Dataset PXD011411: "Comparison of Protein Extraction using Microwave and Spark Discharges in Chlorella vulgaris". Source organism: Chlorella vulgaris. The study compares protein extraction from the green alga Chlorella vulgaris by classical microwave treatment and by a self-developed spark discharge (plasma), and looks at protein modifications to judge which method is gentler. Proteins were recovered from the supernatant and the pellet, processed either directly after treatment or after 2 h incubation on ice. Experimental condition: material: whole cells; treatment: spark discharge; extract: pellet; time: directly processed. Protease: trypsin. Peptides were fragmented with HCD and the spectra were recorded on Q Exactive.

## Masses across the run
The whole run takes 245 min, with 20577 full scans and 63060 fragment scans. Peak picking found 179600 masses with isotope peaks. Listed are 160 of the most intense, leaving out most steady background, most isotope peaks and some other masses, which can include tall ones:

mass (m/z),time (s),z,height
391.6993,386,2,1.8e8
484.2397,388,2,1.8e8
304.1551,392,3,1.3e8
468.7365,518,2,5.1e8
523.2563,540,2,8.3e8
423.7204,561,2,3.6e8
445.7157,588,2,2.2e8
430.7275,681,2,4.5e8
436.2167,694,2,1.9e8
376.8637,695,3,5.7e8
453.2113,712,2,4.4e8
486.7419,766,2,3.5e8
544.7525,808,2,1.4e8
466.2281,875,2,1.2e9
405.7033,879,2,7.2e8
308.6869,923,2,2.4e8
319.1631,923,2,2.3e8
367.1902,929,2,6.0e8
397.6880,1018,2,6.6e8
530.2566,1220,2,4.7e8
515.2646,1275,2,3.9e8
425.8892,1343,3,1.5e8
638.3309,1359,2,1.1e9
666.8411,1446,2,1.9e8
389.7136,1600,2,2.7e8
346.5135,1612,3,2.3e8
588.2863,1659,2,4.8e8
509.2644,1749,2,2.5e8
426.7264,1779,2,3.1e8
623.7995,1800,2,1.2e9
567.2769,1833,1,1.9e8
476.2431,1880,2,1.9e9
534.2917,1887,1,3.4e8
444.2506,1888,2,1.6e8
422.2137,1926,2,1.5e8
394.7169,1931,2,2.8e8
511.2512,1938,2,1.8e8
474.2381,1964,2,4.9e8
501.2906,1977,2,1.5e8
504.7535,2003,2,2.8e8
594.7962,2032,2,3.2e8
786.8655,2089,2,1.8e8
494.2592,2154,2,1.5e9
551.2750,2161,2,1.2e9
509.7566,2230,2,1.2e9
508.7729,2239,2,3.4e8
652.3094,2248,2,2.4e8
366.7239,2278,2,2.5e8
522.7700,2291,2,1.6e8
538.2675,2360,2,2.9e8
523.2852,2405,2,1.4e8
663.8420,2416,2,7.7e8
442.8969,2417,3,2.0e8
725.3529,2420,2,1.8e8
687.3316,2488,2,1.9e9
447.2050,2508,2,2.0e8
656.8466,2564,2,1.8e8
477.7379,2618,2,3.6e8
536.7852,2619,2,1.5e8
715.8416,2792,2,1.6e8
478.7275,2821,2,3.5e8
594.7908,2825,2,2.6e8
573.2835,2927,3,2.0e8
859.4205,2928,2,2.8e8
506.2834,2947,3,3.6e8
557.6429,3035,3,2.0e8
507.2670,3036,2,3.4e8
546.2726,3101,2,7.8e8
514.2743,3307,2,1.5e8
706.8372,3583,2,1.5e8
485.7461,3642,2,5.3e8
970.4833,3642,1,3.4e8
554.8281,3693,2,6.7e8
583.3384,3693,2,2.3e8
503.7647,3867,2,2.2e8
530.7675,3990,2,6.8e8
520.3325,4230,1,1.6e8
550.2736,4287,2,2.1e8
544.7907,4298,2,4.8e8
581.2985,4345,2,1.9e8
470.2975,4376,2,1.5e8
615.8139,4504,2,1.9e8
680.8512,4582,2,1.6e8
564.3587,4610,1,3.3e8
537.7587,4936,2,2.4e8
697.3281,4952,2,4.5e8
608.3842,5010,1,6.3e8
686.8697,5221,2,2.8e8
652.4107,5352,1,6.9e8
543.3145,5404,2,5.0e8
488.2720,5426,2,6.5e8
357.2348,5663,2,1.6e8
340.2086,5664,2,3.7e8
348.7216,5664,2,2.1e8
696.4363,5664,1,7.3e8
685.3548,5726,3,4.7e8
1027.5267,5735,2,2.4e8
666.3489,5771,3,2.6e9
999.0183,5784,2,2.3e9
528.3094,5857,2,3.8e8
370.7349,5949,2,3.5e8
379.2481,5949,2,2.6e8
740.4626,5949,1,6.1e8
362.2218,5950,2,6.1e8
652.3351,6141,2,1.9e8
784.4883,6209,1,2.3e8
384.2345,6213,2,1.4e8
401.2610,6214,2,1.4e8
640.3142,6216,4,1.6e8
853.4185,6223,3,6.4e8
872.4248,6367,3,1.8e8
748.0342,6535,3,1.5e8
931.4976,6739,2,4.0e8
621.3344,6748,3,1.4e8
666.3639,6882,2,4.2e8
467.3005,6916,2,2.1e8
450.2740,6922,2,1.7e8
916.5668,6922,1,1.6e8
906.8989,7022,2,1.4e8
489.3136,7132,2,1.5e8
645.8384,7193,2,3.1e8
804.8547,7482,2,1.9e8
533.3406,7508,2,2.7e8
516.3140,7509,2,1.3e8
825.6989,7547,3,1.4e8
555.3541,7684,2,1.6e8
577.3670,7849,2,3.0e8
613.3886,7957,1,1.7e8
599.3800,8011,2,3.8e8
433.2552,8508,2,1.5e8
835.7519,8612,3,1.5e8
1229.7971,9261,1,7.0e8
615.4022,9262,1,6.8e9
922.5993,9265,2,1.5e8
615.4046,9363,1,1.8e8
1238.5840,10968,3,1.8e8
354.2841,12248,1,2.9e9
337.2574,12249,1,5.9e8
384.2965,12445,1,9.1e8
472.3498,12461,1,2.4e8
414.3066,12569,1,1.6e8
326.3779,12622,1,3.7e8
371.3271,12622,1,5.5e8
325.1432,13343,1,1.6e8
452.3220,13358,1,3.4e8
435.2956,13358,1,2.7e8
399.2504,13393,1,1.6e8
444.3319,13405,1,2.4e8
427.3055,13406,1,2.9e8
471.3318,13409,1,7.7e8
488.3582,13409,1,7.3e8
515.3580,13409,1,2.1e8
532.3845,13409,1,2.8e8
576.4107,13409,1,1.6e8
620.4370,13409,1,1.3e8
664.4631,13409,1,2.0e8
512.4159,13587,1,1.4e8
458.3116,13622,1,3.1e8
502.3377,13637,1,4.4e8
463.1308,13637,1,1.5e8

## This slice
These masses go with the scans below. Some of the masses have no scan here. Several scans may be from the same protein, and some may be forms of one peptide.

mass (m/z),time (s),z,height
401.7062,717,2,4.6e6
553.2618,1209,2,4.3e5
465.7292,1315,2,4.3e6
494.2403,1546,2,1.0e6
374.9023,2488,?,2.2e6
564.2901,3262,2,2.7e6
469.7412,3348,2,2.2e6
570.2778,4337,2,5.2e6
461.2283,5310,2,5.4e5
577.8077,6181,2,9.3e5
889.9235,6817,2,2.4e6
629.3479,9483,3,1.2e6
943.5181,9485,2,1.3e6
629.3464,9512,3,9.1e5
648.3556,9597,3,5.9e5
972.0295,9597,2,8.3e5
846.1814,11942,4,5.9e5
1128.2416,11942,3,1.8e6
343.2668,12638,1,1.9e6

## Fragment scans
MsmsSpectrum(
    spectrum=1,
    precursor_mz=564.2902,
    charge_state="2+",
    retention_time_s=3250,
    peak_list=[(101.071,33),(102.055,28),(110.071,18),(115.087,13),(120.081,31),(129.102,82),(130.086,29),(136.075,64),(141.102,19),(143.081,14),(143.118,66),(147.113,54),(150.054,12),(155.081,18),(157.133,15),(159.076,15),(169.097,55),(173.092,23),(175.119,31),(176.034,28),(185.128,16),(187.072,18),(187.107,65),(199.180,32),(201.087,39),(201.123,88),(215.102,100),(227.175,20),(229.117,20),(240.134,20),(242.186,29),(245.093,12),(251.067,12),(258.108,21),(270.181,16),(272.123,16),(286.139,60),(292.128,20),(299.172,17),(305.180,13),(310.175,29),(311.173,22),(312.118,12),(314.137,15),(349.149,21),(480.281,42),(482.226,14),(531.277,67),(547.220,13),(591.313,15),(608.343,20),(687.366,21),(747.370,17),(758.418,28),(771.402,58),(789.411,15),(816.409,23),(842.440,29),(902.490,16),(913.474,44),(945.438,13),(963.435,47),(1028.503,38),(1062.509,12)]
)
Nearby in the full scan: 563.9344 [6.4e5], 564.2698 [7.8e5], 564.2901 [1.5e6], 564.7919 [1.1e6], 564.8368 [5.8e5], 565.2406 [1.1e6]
Matches: {"VDAAYQGLYK": "99%"}
Marked peaks:
101.071	imm Q
129.102	y1-18
130.086	y1-17
136.075	imm Y
147.113	y1
187.107	a2
215.102	b2
258.108	int(DAA)
286.139	b3
299.172	int(QGL)
310.175	y2
349.149	int(YQG)
480.281	y4
591.313	y5-17
608.343	y5
771.402	y6
842.440	y7
913.474	y8
1028.503	y9

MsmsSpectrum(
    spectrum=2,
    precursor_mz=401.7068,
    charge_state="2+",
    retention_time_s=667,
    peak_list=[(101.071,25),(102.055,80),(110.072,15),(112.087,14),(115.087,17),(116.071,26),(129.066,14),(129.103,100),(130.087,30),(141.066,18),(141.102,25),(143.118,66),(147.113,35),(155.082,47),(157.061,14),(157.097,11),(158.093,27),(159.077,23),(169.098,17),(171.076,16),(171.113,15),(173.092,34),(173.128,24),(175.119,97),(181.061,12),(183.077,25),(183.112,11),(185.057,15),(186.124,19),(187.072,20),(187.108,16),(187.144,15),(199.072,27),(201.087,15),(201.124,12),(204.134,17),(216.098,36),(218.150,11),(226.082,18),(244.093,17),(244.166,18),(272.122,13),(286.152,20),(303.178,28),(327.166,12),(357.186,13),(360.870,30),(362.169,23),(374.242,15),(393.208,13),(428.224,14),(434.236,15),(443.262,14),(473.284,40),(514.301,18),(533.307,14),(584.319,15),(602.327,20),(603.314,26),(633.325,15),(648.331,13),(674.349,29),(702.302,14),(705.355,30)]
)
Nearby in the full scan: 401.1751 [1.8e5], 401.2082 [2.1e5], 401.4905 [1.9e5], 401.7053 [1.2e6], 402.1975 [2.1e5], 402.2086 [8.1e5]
Matches: {"QADAELR": "20%", "QAEVEAR": "20%", "QDALAER": "15%", "AGDAAAAAGK": "10%"}
Marked peaks under the best match:
101.071	a1
102.055	imm E
112.087	imm R-17
158.093	y1-17
175.119	y1
183.077	b2-17
603.314	y5
674.349	y6

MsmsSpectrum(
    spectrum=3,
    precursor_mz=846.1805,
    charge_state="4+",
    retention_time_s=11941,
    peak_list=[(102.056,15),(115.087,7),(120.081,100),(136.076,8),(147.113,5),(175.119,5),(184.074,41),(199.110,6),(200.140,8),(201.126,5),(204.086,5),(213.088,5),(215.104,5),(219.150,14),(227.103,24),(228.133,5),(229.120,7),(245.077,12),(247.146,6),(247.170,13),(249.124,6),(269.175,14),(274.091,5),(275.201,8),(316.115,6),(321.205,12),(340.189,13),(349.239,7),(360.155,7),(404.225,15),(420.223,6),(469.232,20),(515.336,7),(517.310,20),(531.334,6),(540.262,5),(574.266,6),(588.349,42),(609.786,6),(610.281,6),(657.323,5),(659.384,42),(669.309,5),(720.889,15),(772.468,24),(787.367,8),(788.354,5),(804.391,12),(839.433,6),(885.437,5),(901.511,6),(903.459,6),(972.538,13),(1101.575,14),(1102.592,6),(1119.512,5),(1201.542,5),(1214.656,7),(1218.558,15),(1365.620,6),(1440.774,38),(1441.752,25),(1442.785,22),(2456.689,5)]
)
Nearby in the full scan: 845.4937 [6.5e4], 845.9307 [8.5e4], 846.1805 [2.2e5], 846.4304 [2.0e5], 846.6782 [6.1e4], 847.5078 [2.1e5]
Matches: {"QVVDSQFVDEAFVETFVPELEAELAALQTR via the M+1 peak": "99%"}
Marked peaks:
102.056	imm E
120.081	imm F
175.119	y1
199.110	int(PE-28)
200.140	a2
215.104	int(VD)
219.150	int(FV-28)
227.103	int(PE)
228.133	b2
229.120	int(VE)
245.077	int(DE)
247.146	int(FV)
249.124	int(TF)
316.115	int(DEA)
340.189	int(PEL)
404.225	y3
469.232	int(PELE)
517.310	y4
540.262	int(PELEA)
588.349	y5
657.323	b6
659.384	y6
669.309	int(PELEAE)
720.889	y13^2
772.468	y7
787.367	b7-17
804.391	b7
885.437	b8-18
901.511	y8
903.459	b8
972.538	y9
1101.575	y10
1201.542	b11-17
1214.656	y11
1218.558	b11
1365.620	b12
1440.774	y13

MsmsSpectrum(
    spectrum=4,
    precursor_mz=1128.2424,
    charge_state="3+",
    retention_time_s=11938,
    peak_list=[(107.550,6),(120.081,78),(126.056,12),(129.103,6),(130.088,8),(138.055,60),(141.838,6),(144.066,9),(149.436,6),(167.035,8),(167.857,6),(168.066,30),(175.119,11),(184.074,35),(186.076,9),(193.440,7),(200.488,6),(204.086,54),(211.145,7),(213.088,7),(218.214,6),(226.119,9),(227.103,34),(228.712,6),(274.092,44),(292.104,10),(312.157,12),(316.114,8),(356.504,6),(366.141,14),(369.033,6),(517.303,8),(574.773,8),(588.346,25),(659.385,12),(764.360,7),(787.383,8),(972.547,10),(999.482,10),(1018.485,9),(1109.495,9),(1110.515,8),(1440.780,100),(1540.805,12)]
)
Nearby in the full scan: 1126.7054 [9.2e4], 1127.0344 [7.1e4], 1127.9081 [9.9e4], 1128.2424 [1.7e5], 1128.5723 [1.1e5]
Matches: {"QVVDSQFVDEAFVETFVPELEAELAALQTR via the M+2 peak": "60%"}
Marked peaks:
120.081	imm F
175.119	y1
316.114	int(DEA)
588.346	y5
659.385	y6
972.547	y9
1018.485	b9
1440.780	y13

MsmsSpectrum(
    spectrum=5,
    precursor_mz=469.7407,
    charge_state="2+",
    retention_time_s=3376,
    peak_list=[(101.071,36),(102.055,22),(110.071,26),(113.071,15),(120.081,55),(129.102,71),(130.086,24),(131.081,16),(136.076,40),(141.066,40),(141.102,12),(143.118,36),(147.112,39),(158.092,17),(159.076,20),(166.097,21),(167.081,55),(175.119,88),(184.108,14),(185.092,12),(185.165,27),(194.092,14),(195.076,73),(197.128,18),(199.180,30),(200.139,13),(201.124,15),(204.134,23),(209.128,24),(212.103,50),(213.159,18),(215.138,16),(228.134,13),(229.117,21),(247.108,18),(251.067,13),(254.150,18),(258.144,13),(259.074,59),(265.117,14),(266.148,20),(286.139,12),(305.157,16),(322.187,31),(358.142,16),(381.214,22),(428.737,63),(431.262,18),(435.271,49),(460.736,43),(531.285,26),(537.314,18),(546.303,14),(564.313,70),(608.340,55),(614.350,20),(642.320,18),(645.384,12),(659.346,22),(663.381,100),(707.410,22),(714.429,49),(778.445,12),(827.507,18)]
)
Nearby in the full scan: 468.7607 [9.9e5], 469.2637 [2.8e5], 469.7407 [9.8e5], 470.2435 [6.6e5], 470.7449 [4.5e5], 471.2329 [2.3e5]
Matches: {"QM(ox)VELFR": "99%"}
Marked peaks:
101.071	a1
102.055	imm E
120.081	imm F
158.092	y1-17
175.119	y1
212.103	b2-64
259.074	b2-17
305.157	y2-17
322.187	y2
358.142	b3-17
435.271	y3
460.736	precursor-18^2
546.303	y4-18
564.313	y4
663.381	y5

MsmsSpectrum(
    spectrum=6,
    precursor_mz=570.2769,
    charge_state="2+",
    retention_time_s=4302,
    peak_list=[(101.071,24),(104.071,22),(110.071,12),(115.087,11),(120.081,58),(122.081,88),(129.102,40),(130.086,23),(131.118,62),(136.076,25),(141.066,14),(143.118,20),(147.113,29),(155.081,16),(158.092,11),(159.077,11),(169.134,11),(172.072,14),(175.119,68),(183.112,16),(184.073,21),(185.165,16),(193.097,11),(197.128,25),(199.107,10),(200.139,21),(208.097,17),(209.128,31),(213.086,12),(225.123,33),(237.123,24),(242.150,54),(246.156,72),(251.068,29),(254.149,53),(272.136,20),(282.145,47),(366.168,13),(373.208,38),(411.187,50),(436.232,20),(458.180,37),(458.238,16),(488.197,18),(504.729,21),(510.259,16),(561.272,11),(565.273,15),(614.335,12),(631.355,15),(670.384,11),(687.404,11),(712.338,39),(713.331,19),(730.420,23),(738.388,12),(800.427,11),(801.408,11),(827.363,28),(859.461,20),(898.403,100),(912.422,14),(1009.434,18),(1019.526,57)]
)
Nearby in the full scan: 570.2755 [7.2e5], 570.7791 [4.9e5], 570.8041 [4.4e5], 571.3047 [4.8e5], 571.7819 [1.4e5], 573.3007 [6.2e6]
Matches: {"LQADFENFR": "99%"}
Marked peaks:
101.071	imm Q
120.081	imm F
158.092	y1-17
175.119	y1
225.123	b2-17
242.150	b2
411.187	b4-17
436.232	y3
504.729	y8-18^2
561.272	precursor-18^2
565.273	y4
712.338	y5
827.363	y6
898.403	y7
1009.434	y8-17

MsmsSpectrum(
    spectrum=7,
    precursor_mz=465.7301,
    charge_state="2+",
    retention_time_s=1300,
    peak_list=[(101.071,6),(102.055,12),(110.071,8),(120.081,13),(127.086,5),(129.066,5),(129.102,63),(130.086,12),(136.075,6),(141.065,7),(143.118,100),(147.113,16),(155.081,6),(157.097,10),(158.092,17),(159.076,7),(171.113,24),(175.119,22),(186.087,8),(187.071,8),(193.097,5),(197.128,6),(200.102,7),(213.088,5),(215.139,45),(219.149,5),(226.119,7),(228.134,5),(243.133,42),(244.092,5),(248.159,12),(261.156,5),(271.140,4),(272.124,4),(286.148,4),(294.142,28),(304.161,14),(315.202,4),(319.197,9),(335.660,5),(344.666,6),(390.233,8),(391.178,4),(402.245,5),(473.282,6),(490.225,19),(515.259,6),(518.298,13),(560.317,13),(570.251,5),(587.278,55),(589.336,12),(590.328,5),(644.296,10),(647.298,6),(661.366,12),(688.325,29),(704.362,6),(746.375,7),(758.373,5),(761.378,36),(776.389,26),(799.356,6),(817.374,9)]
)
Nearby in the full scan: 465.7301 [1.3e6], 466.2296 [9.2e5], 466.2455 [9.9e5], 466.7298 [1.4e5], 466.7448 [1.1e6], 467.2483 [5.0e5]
Matches: {"LETPGEER": "99%"}
Marked peaks:
102.055	imm E
158.092	y1-17
175.119	y1
215.139	a2
243.133	b2
286.148	y2-18
294.142	y5^2
304.161	y2
335.660	y6-18^2
344.666	y6^2
490.225	y4
570.251	y5-17
587.278	y5
688.325	y6
799.356	y7-18
817.374	y7
Probably co-isolated: GLGDAGAAATK, 2+, precursor 466.25. Ions: y1 147.113, b2 171.113, b3 228.134, y2 248.159, y3 319.197, y4 390.233, y8 704.362, y9 761.378

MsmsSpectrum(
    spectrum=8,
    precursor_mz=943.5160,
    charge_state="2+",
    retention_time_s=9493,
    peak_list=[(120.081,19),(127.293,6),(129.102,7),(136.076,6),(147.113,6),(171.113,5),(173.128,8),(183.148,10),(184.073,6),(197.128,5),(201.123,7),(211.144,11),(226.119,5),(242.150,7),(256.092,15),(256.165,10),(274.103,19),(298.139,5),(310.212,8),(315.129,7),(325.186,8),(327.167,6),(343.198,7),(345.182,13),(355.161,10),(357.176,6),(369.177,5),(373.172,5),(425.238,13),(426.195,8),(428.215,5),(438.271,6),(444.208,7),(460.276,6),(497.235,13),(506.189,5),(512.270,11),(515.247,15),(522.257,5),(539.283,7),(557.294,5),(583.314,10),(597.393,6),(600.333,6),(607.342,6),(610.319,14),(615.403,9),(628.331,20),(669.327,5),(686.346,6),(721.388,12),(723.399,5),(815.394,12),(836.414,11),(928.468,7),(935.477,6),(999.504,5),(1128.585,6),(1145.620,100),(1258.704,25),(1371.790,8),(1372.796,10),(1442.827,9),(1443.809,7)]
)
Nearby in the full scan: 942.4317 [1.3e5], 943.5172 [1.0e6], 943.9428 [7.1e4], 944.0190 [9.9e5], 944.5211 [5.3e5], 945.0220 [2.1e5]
Matches: {"GDTVAALLPLVDNFELAK": "99%"}
Marked peaks:
120.081	imm F
129.102	y1-18
147.113	y1
171.113	int(VA)
183.148	int(LP-28)
201.123	y2-17
211.144	int(LP)
242.150	int(VAA)
256.092	b3-18
256.165	int(AAL)
274.103	b3
310.212	int(PLV)
343.198	int(TVAA)
355.161	b4-18
373.172	b4
425.238	int(PLVD)
426.195	b5-18
444.208	b5
460.276	y4
497.235	b6-18
506.189	int(DNFE)
515.247	b6
539.283	int(PLVDN)
600.333	a7
607.342	y5
610.319	b7-18
628.331	b7
686.346	int(PLVDNF)
721.388	y6
723.399	b8-18
836.414	y7
935.477	y8
1128.585	y10-17
1145.620	y10
1258.704	y11
1371.790	y12
1372.796	y12 iso1
1442.827	y13

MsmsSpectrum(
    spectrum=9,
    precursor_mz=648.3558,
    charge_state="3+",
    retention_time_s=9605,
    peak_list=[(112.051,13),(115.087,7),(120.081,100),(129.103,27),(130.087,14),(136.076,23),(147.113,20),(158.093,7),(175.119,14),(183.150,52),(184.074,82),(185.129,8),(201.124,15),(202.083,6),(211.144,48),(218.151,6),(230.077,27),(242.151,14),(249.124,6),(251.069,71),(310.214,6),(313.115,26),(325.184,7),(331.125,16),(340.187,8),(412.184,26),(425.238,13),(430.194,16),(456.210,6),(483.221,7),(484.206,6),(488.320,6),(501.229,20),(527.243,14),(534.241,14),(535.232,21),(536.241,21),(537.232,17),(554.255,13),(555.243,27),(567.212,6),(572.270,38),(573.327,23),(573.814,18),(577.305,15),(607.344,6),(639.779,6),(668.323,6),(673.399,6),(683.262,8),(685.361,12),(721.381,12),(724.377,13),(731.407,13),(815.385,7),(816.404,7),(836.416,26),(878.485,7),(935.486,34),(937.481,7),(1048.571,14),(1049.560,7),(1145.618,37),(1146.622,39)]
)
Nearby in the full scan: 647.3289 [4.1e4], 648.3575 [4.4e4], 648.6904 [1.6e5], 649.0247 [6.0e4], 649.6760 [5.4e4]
Compared with scan 8, this peptide measures about 57.03 Da heavier. The peaks in common include scan 8's y1, y5, y6, y7, y8 and y10. Shifted by that mass: that scan's b3 to 331.125, b4 to 430.194, b5 to 501.229, b6 to 572.270, b7 to 685.361.
Matches: {"(cam)-GDTVAALLPLVDNFELAK": "50%", "GD(cam)TVAALLPLVDNFELAK": "15%"}
Marked peaks under the best match:
120.081	imm F
129.103	y1-18
130.087	y1-17
147.113	y1
183.150	int(LP-28)
185.129	int(AL)
201.124	y2-17
202.083	a2
211.144	int(LP)
218.151	y2
230.077	b2
242.151	int(VAA)
310.214	int(PLV)
313.115	b3-18
331.125	b3
412.184	b4-18
425.238	int(PLVD)
430.194	b4
483.221	b5-18
501.229	b5
554.255	b6-18
572.270	b6
607.344	y5
685.361	b7
721.381	y6
836.416	y7
935.486	y8
1048.571	y9
1145.618	y10
1146.622	y10 iso1

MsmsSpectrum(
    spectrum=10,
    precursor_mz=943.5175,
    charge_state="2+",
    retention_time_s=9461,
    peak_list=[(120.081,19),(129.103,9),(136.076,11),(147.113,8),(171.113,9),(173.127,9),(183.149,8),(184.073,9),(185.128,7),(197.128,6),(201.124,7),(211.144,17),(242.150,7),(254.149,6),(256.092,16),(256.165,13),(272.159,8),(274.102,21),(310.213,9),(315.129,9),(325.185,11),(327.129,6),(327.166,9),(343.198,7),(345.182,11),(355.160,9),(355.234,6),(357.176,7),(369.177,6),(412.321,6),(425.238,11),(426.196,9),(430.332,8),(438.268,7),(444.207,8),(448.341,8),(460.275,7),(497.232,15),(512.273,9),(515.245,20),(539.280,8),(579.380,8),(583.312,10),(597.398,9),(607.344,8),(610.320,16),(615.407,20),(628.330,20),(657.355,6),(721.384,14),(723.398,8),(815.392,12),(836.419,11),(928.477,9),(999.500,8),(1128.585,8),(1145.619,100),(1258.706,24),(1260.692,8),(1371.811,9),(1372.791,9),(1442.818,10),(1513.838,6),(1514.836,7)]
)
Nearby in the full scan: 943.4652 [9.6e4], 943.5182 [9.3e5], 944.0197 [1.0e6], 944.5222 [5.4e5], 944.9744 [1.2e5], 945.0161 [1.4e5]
The same precursor as scan 8. Shared peaks include that scan's y1, y4, y5, y6, y7, y10, y11 and y13.
Matches: {"GDTVAALLPLVDNFELAK": "99%"}
Marked peaks:
120.081	imm F
129.103	y1-18
147.113	y1
171.113	int(VA)
183.149	int(LP-28)
185.128	int(AL)
201.124	y2-17
211.144	int(LP)
242.150	int(VAA)
254.149	int(TVA-18)
256.092	b3-18
256.165	int(AAL)
272.159	int(TVA)
274.102	b3
310.213	int(PLV)
343.198	int(TVAA)
355.160	b4-18
355.234	int(VAAL)
425.238	int(PLVD)
426.196	b5-18
444.207	b5
460.275	y4
497.232	b6-18
515.245	b6
539.280	int(PLVDN)
607.344	y5
610.320	b7-18
628.330	b7
721.384	y6
723.398	b8-18
836.419	y7
1128.585	y10-17
1145.619	y10
1258.706	y11
1442.818	y13

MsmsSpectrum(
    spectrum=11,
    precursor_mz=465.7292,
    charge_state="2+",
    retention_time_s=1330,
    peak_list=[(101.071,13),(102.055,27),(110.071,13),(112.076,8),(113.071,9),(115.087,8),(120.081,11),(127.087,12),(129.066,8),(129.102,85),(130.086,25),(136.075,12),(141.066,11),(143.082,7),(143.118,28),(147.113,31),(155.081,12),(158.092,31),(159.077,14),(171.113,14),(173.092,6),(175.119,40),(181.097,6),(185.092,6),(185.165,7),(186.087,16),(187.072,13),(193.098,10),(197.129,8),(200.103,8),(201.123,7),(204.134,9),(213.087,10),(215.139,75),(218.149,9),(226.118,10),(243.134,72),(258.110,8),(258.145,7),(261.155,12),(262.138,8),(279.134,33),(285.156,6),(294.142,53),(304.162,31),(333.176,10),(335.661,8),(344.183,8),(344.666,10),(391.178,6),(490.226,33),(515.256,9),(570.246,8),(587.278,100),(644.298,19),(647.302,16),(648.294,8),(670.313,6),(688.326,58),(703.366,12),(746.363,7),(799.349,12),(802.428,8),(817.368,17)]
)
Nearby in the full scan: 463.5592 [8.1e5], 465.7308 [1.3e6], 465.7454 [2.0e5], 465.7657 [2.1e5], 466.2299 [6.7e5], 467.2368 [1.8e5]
Same precursor as scan 7. Recurring here: that scan's y1, y2, y4, y5, y5^2, y6, y6^2 and y7.
Matches: {"LETPGEER": "99%"}
Marked peaks:
102.055	imm E
127.087	int(PG-28)
155.081	int(PG)
158.092	y1-17
159.077	int(GE-28)
175.119	y1
187.072	int(GE)
215.139	a2
243.134	b2
294.142	y5^2
304.162	y2
335.661	y6-18^2
344.183	b3
344.666	y6^2
490.226	y4
570.246	y5-17
587.278	y5
670.313	y6-18
688.326	y6
817.368	y7

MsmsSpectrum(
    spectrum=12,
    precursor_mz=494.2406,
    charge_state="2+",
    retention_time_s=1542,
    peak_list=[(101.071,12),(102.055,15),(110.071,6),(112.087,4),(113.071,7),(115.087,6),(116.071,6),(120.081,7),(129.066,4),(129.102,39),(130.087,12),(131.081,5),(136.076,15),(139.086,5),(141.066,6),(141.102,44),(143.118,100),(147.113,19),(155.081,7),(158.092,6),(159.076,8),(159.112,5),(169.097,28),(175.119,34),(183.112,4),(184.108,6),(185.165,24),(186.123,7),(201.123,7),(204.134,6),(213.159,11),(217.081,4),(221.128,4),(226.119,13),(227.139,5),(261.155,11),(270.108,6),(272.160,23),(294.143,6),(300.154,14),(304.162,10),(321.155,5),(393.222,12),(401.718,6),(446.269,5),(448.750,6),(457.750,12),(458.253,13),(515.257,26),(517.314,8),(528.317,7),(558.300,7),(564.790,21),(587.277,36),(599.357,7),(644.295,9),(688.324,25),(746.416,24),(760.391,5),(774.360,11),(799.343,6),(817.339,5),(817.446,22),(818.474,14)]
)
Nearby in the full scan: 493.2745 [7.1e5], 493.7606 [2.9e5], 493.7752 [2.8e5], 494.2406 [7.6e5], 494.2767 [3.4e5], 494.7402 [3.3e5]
Matches: {"(cam)-LETPGEER": "35%"}
Marked peaks:
102.055	imm E
112.087	imm R-17
143.118	a1
158.092	y1-17
175.119	y1
272.160	a2
294.143	y5^2
300.154	b2
304.162	y2
587.277	y5
688.324	y6

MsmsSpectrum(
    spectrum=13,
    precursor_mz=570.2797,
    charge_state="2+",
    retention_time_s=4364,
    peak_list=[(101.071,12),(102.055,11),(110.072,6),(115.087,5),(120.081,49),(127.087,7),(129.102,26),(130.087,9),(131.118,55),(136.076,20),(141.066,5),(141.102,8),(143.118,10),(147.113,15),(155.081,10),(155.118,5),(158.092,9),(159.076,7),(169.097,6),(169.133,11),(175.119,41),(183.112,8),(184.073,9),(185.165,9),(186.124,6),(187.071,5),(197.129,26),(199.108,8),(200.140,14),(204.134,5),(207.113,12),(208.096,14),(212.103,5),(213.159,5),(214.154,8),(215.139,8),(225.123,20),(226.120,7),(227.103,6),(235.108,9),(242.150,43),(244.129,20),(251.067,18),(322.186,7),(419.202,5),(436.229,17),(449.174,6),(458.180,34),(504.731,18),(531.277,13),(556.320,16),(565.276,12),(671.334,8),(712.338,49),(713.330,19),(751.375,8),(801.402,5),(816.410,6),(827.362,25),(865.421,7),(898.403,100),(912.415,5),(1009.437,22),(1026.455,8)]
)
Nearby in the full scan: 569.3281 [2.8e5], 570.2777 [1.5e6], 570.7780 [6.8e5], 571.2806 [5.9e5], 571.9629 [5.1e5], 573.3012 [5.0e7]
Same precursor as scan 6. Recurring here: scan 6's b2, y1, y3, y4, y5, y6 and y7.
Matches: {"LQADFENFR": "99%"}
Marked peaks:
101.071	imm Q
102.055	imm E
120.081	imm F
158.092	y1-17
159.076	int(AD-28)
175.119	y1
187.071	int(AD)
214.154	a2
225.123	b2-17
242.150	b2
322.186	y2
419.202	y3-17
436.229	y3
504.731	y8-18^2
565.276	y4
712.338	y5
827.362	y6
898.403	y7
1009.437	y8-17
1026.455	y8

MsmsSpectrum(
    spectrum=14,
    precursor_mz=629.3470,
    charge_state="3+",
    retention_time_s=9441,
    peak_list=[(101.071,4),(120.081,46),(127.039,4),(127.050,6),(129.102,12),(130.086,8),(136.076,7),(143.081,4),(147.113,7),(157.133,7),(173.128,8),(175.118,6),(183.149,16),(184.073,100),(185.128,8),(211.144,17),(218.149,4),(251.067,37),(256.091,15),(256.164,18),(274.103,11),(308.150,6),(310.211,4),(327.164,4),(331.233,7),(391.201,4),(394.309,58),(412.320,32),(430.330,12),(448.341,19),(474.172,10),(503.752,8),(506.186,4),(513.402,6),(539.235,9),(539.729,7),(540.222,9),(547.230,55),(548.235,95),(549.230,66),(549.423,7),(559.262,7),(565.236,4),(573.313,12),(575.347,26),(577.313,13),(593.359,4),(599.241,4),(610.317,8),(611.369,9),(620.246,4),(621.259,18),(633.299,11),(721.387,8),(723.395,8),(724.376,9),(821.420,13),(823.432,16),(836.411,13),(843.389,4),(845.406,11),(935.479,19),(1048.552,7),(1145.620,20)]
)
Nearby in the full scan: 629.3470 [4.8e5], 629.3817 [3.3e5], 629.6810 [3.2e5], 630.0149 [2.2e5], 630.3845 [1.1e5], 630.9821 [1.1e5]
The same neutral mass as scan 10, in a different charge state and at about the same time. The peaks in common include that scan's b3, y1, y6, y7 and y10.
Matches: {"GDTVAALLPLVDNFELAK": "99%"}
Marked peaks:
120.081	imm F
129.102	y1-18
130.086	y1-17
147.113	y1
218.149	y2
256.091	b3-18
274.103	b3
331.233	y3
573.313	y10^2
610.317	b7-18
721.387	y6
723.395	b8-18
836.411	y7
935.479	y8
1145.620	y10

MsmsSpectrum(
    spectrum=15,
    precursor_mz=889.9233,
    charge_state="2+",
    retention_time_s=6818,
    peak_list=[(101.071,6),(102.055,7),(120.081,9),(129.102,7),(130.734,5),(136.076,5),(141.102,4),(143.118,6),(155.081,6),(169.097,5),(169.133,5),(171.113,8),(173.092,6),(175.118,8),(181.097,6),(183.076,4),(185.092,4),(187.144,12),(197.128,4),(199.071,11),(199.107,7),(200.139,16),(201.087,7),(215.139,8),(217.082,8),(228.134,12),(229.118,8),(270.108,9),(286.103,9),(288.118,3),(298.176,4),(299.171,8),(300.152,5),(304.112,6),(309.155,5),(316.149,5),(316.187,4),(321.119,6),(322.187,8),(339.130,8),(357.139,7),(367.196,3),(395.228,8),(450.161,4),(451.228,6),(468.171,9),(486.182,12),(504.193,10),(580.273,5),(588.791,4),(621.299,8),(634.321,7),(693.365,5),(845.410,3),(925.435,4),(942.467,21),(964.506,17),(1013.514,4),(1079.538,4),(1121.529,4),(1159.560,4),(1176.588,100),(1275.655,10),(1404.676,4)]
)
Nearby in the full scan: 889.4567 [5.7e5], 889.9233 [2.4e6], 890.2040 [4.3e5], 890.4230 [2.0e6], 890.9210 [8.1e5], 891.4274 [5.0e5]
Matches: {"EASSEVPDGTILEEFR": "99%"}
Marked peaks:
102.055	a1
120.081	imm F
169.133	int(VP-28)
173.092	a2
175.118	y1
183.076	b2-18
187.144	int(TI-28)
197.128	int(VP)
199.071	int(SE-18)
201.087	b2
215.139	int(TI)
217.082	int(SE)
229.118	int(EV)
270.108	b3-18
286.103	int(SSE-18)
288.118	b3
304.112	int(SSE)
316.149	int(SEV)
322.187	y2
357.139	b4-18
451.228	y3
486.182	b5-18
504.193	b5
580.273	y4
588.791	y10^2
693.365	y5
964.506	y8
1079.538	y9
1159.560	y10-17
1176.588	y10
1275.655	y11
1404.676	y12

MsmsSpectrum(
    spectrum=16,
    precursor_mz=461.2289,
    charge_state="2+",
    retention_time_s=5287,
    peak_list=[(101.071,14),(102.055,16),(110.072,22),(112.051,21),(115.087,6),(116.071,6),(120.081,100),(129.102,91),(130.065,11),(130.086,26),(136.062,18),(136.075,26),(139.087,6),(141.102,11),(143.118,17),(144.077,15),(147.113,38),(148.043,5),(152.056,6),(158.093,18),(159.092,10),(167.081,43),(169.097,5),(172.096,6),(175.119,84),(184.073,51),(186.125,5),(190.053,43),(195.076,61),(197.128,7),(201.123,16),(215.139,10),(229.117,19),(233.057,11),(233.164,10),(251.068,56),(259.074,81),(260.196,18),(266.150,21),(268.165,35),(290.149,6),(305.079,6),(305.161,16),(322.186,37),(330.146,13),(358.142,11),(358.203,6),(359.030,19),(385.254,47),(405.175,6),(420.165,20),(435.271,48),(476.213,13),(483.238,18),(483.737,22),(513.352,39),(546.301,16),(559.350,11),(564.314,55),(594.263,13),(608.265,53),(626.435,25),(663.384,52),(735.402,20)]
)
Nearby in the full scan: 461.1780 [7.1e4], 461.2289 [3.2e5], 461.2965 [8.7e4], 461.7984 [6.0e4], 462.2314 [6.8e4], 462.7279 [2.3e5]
Against scan 5, this peptide measures about 17.02 Da lighter. Shared peaks include that scan's y1, y2, y3, y4 and y5.
Matches: {"(pyro)-QM(ox)VELFR": "99%"}
Marked peaks:
101.071	imm Q
102.055	imm E
120.081	imm F
158.093	y1-17
175.119	y1
195.076	b2-64
259.074	b2
305.161	y2-17
322.186	y2
330.146	a3
358.142	b3
435.271	y3
546.301	y4-18
564.314	y4
663.384	y5

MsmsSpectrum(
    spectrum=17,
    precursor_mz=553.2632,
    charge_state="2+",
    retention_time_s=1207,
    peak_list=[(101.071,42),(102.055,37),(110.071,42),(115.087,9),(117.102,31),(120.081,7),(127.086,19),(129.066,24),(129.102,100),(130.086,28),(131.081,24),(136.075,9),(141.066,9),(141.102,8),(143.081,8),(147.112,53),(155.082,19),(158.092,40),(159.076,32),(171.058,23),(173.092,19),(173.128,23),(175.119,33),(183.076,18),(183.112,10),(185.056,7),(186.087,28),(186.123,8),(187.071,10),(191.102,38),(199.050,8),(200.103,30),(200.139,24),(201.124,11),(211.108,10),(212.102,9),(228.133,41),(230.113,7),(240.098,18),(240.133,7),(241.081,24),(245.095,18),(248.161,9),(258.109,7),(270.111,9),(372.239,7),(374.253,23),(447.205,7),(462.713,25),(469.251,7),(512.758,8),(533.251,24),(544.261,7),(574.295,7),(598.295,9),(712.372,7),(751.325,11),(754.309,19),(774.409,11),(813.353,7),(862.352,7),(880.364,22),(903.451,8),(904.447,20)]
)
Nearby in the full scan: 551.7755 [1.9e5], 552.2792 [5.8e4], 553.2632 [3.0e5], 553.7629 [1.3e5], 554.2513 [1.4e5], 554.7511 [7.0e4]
Matches: unassigned

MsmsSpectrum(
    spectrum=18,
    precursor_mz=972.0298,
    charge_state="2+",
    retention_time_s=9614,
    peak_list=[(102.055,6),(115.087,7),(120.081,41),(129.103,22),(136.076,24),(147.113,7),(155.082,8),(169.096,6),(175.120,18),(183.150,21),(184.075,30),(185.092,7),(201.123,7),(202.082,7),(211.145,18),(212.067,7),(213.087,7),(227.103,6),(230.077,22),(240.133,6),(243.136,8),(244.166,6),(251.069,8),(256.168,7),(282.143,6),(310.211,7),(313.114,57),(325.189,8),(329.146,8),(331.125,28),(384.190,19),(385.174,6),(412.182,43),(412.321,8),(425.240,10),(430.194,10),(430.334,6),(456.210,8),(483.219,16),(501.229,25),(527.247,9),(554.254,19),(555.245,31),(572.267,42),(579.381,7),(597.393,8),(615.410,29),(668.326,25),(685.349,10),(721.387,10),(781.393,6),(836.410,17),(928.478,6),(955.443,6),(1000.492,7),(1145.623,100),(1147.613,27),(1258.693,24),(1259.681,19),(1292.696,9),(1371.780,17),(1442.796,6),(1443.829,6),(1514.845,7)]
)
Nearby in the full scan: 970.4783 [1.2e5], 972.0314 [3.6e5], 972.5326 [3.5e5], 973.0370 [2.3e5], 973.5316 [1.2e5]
Matches: {"(cam)-GDTVAALLPLVDNFELAK": "30%", "GD(cam)TVAALLPLVDNFELAK": "30%"}
Marked peaks under the best match:
102.055	imm E
120.081	imm F
129.103	y1-18
147.113	y1
183.150	int(LP-28)
201.123	y2-17
202.082	a2
211.145	int(LP)
212.067	b2-18
230.077	b2
310.211	int(PLV)
313.114	b3-18
329.146	int(VDN)
331.125	b3
412.182	b4-18
425.240	int(PLVD)
430.194	b4
483.219	b5-18
501.229	b5
554.254	b6-18
572.267	b6
685.349	b7
721.387	y6
836.410	y7
1145.623	y10
1258.693	y11
1371.780	y12

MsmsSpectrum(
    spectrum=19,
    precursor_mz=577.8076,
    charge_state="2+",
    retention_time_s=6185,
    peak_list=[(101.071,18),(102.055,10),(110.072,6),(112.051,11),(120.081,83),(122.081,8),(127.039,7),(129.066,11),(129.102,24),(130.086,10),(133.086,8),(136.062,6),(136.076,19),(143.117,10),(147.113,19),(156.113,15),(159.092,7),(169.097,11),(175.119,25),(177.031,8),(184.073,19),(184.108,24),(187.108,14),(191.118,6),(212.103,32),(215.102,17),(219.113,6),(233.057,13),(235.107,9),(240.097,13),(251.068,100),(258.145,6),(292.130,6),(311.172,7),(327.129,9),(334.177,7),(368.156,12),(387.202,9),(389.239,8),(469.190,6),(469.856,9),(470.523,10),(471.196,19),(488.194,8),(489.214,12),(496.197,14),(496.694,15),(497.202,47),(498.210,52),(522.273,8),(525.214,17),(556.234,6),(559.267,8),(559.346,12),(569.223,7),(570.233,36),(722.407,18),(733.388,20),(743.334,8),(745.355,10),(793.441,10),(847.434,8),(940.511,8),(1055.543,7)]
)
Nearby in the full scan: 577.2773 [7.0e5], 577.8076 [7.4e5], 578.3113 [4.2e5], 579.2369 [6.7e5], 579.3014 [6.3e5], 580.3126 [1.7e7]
Matches: {"VDFAYGLLEK": "99%"}
Marked peaks:
102.055	imm E
120.081	imm F
129.102	y1-18
130.086	y1-17
136.076	imm Y
147.113	y1
187.108	a2
215.102	b2
258.145	y2-18
292.130	int(AYG)
334.177	a3
389.239	y3
497.202	int(DFAY)
559.346	y5
722.407	y6
793.441	y7
940.511	y8
1055.543	y9

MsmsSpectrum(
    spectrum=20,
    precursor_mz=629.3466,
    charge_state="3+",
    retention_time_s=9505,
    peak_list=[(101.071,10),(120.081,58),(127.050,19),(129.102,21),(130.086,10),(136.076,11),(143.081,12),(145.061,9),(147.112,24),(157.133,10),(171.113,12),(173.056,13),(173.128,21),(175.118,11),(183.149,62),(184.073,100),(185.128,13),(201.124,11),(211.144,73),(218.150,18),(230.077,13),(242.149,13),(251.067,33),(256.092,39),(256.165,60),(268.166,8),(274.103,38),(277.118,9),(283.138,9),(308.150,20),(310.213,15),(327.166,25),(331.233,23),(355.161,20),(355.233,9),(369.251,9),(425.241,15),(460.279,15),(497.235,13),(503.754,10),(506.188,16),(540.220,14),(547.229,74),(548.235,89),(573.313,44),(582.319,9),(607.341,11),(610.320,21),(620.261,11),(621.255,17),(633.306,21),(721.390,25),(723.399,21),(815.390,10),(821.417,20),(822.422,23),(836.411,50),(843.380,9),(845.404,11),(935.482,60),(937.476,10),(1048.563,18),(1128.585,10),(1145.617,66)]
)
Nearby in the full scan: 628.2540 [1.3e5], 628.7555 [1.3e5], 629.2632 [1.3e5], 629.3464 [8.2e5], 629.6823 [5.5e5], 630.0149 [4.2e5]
The same neutral mass as scan 8, in a different charge state and at about the same time. Shared peaks include that scan's b3, y1, y4, y5, y6, y7, y8 and y10.
Matches: {"GDTVAALLPLVDNFELAK": "99%"}
Marked peaks:
120.081	imm F
129.102	y1-18
130.086	y1-17
145.061	a2
147.112	y1
173.056	b2
201.124	y2-17
218.150	y2
242.149	int(VAA)
256.092	b3-18
256.165	int(AAL)
274.103	b3
310.213	int(PLV)
331.233	y3
355.161	b4-18
355.233	int(VAAL)
369.251	int(AALL)
425.241	int(PLVD)
460.279	y4
497.235	b6-18
506.188	int(DNFE)
573.313	y10^2
607.341	y5
610.320	b7-18
721.390	y6
723.399	b8-18
836.411	y7
935.482	y8
1048.563	y9
1128.585	y10-17
1145.617	y10

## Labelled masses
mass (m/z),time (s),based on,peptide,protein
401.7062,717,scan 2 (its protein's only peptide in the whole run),QADAELR (only a guess),"Mre11 DNA-binding domain-containing protein (A0A9D4YX08), if the peptide is right (rests on one peptide)"
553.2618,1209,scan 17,unlabelled,-
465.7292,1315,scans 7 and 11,LETPGEER,GrpE protein homolog (A0A9D4TVI4)
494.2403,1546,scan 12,(cam)-LETPGEER (only a guess),"GrpE protein homolog (A0A9D4TVI4), if the peptide is right"
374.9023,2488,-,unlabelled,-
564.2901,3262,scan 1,VDAAYQGLYK,GrpE protein homolog (A0A9D4TVI4)
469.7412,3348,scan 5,QM(ox)VELFR,GrpE protein homolog (A0A9D4TVI4)
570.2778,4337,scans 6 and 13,LQADFENFR,GrpE protein homolog (A0A9D4TVI4)
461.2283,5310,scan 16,(pyro)-QM(ox)VELFR,GrpE protein homolog (A0A9D4TVI4)
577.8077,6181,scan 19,VDFAYGLLEK,60S ribosomal protein L3 (A0A9D4TI94)
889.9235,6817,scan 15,EASSEVPDGTILEEFR,GrpE protein homolog (A0A9D4TVI4)
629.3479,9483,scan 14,GDTVAALLPLVDNFELAK,GrpE protein homolog (A0A9D4TVI4)
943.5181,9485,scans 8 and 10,GDTVAALLPLVDNFELAK,GrpE protein homolog (A0A9D4TVI4)
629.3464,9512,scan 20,GDTVAALLPLVDNFELAK,GrpE protein homolog (A0A9D4TVI4)
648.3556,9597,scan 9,(cam)-GDTVAALLPLVDNFELAK (uncertain),"GrpE protein homolog (A0A9D4TVI4), if the peptide is right"
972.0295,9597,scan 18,(cam)-GDTVAALLPLVDNFELAK (only a guess),"GrpE protein homolog (A0A9D4TVI4), if the peptide is right"
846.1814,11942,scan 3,QVVDSQFVDEAFVETFVPELEAELAALQTR via the M+1 peak,GrpE protein homolog (A0A9D4TVI4)
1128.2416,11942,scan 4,QVVDSQFVDEAFVETFVPELEAELAALQTR via the M+2 peak (uncertain),"GrpE protein homolog (A0A9D4TVI4), if the peptide is right"
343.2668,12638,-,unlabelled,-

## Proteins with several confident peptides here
- Scans 1, 3, 5, 6, 7, 8, 10, 11, 13, 14, 15, 16 and 20: 7 peptides of GrpE protein homolog (D9Q98_001737, A0A9D4TVI4). These scans cover residues 71-100, 125-133, 149-166, 171-195 and 220-235 of its 285 residues. Scans 4, 9, 12 and 18 may belong here too.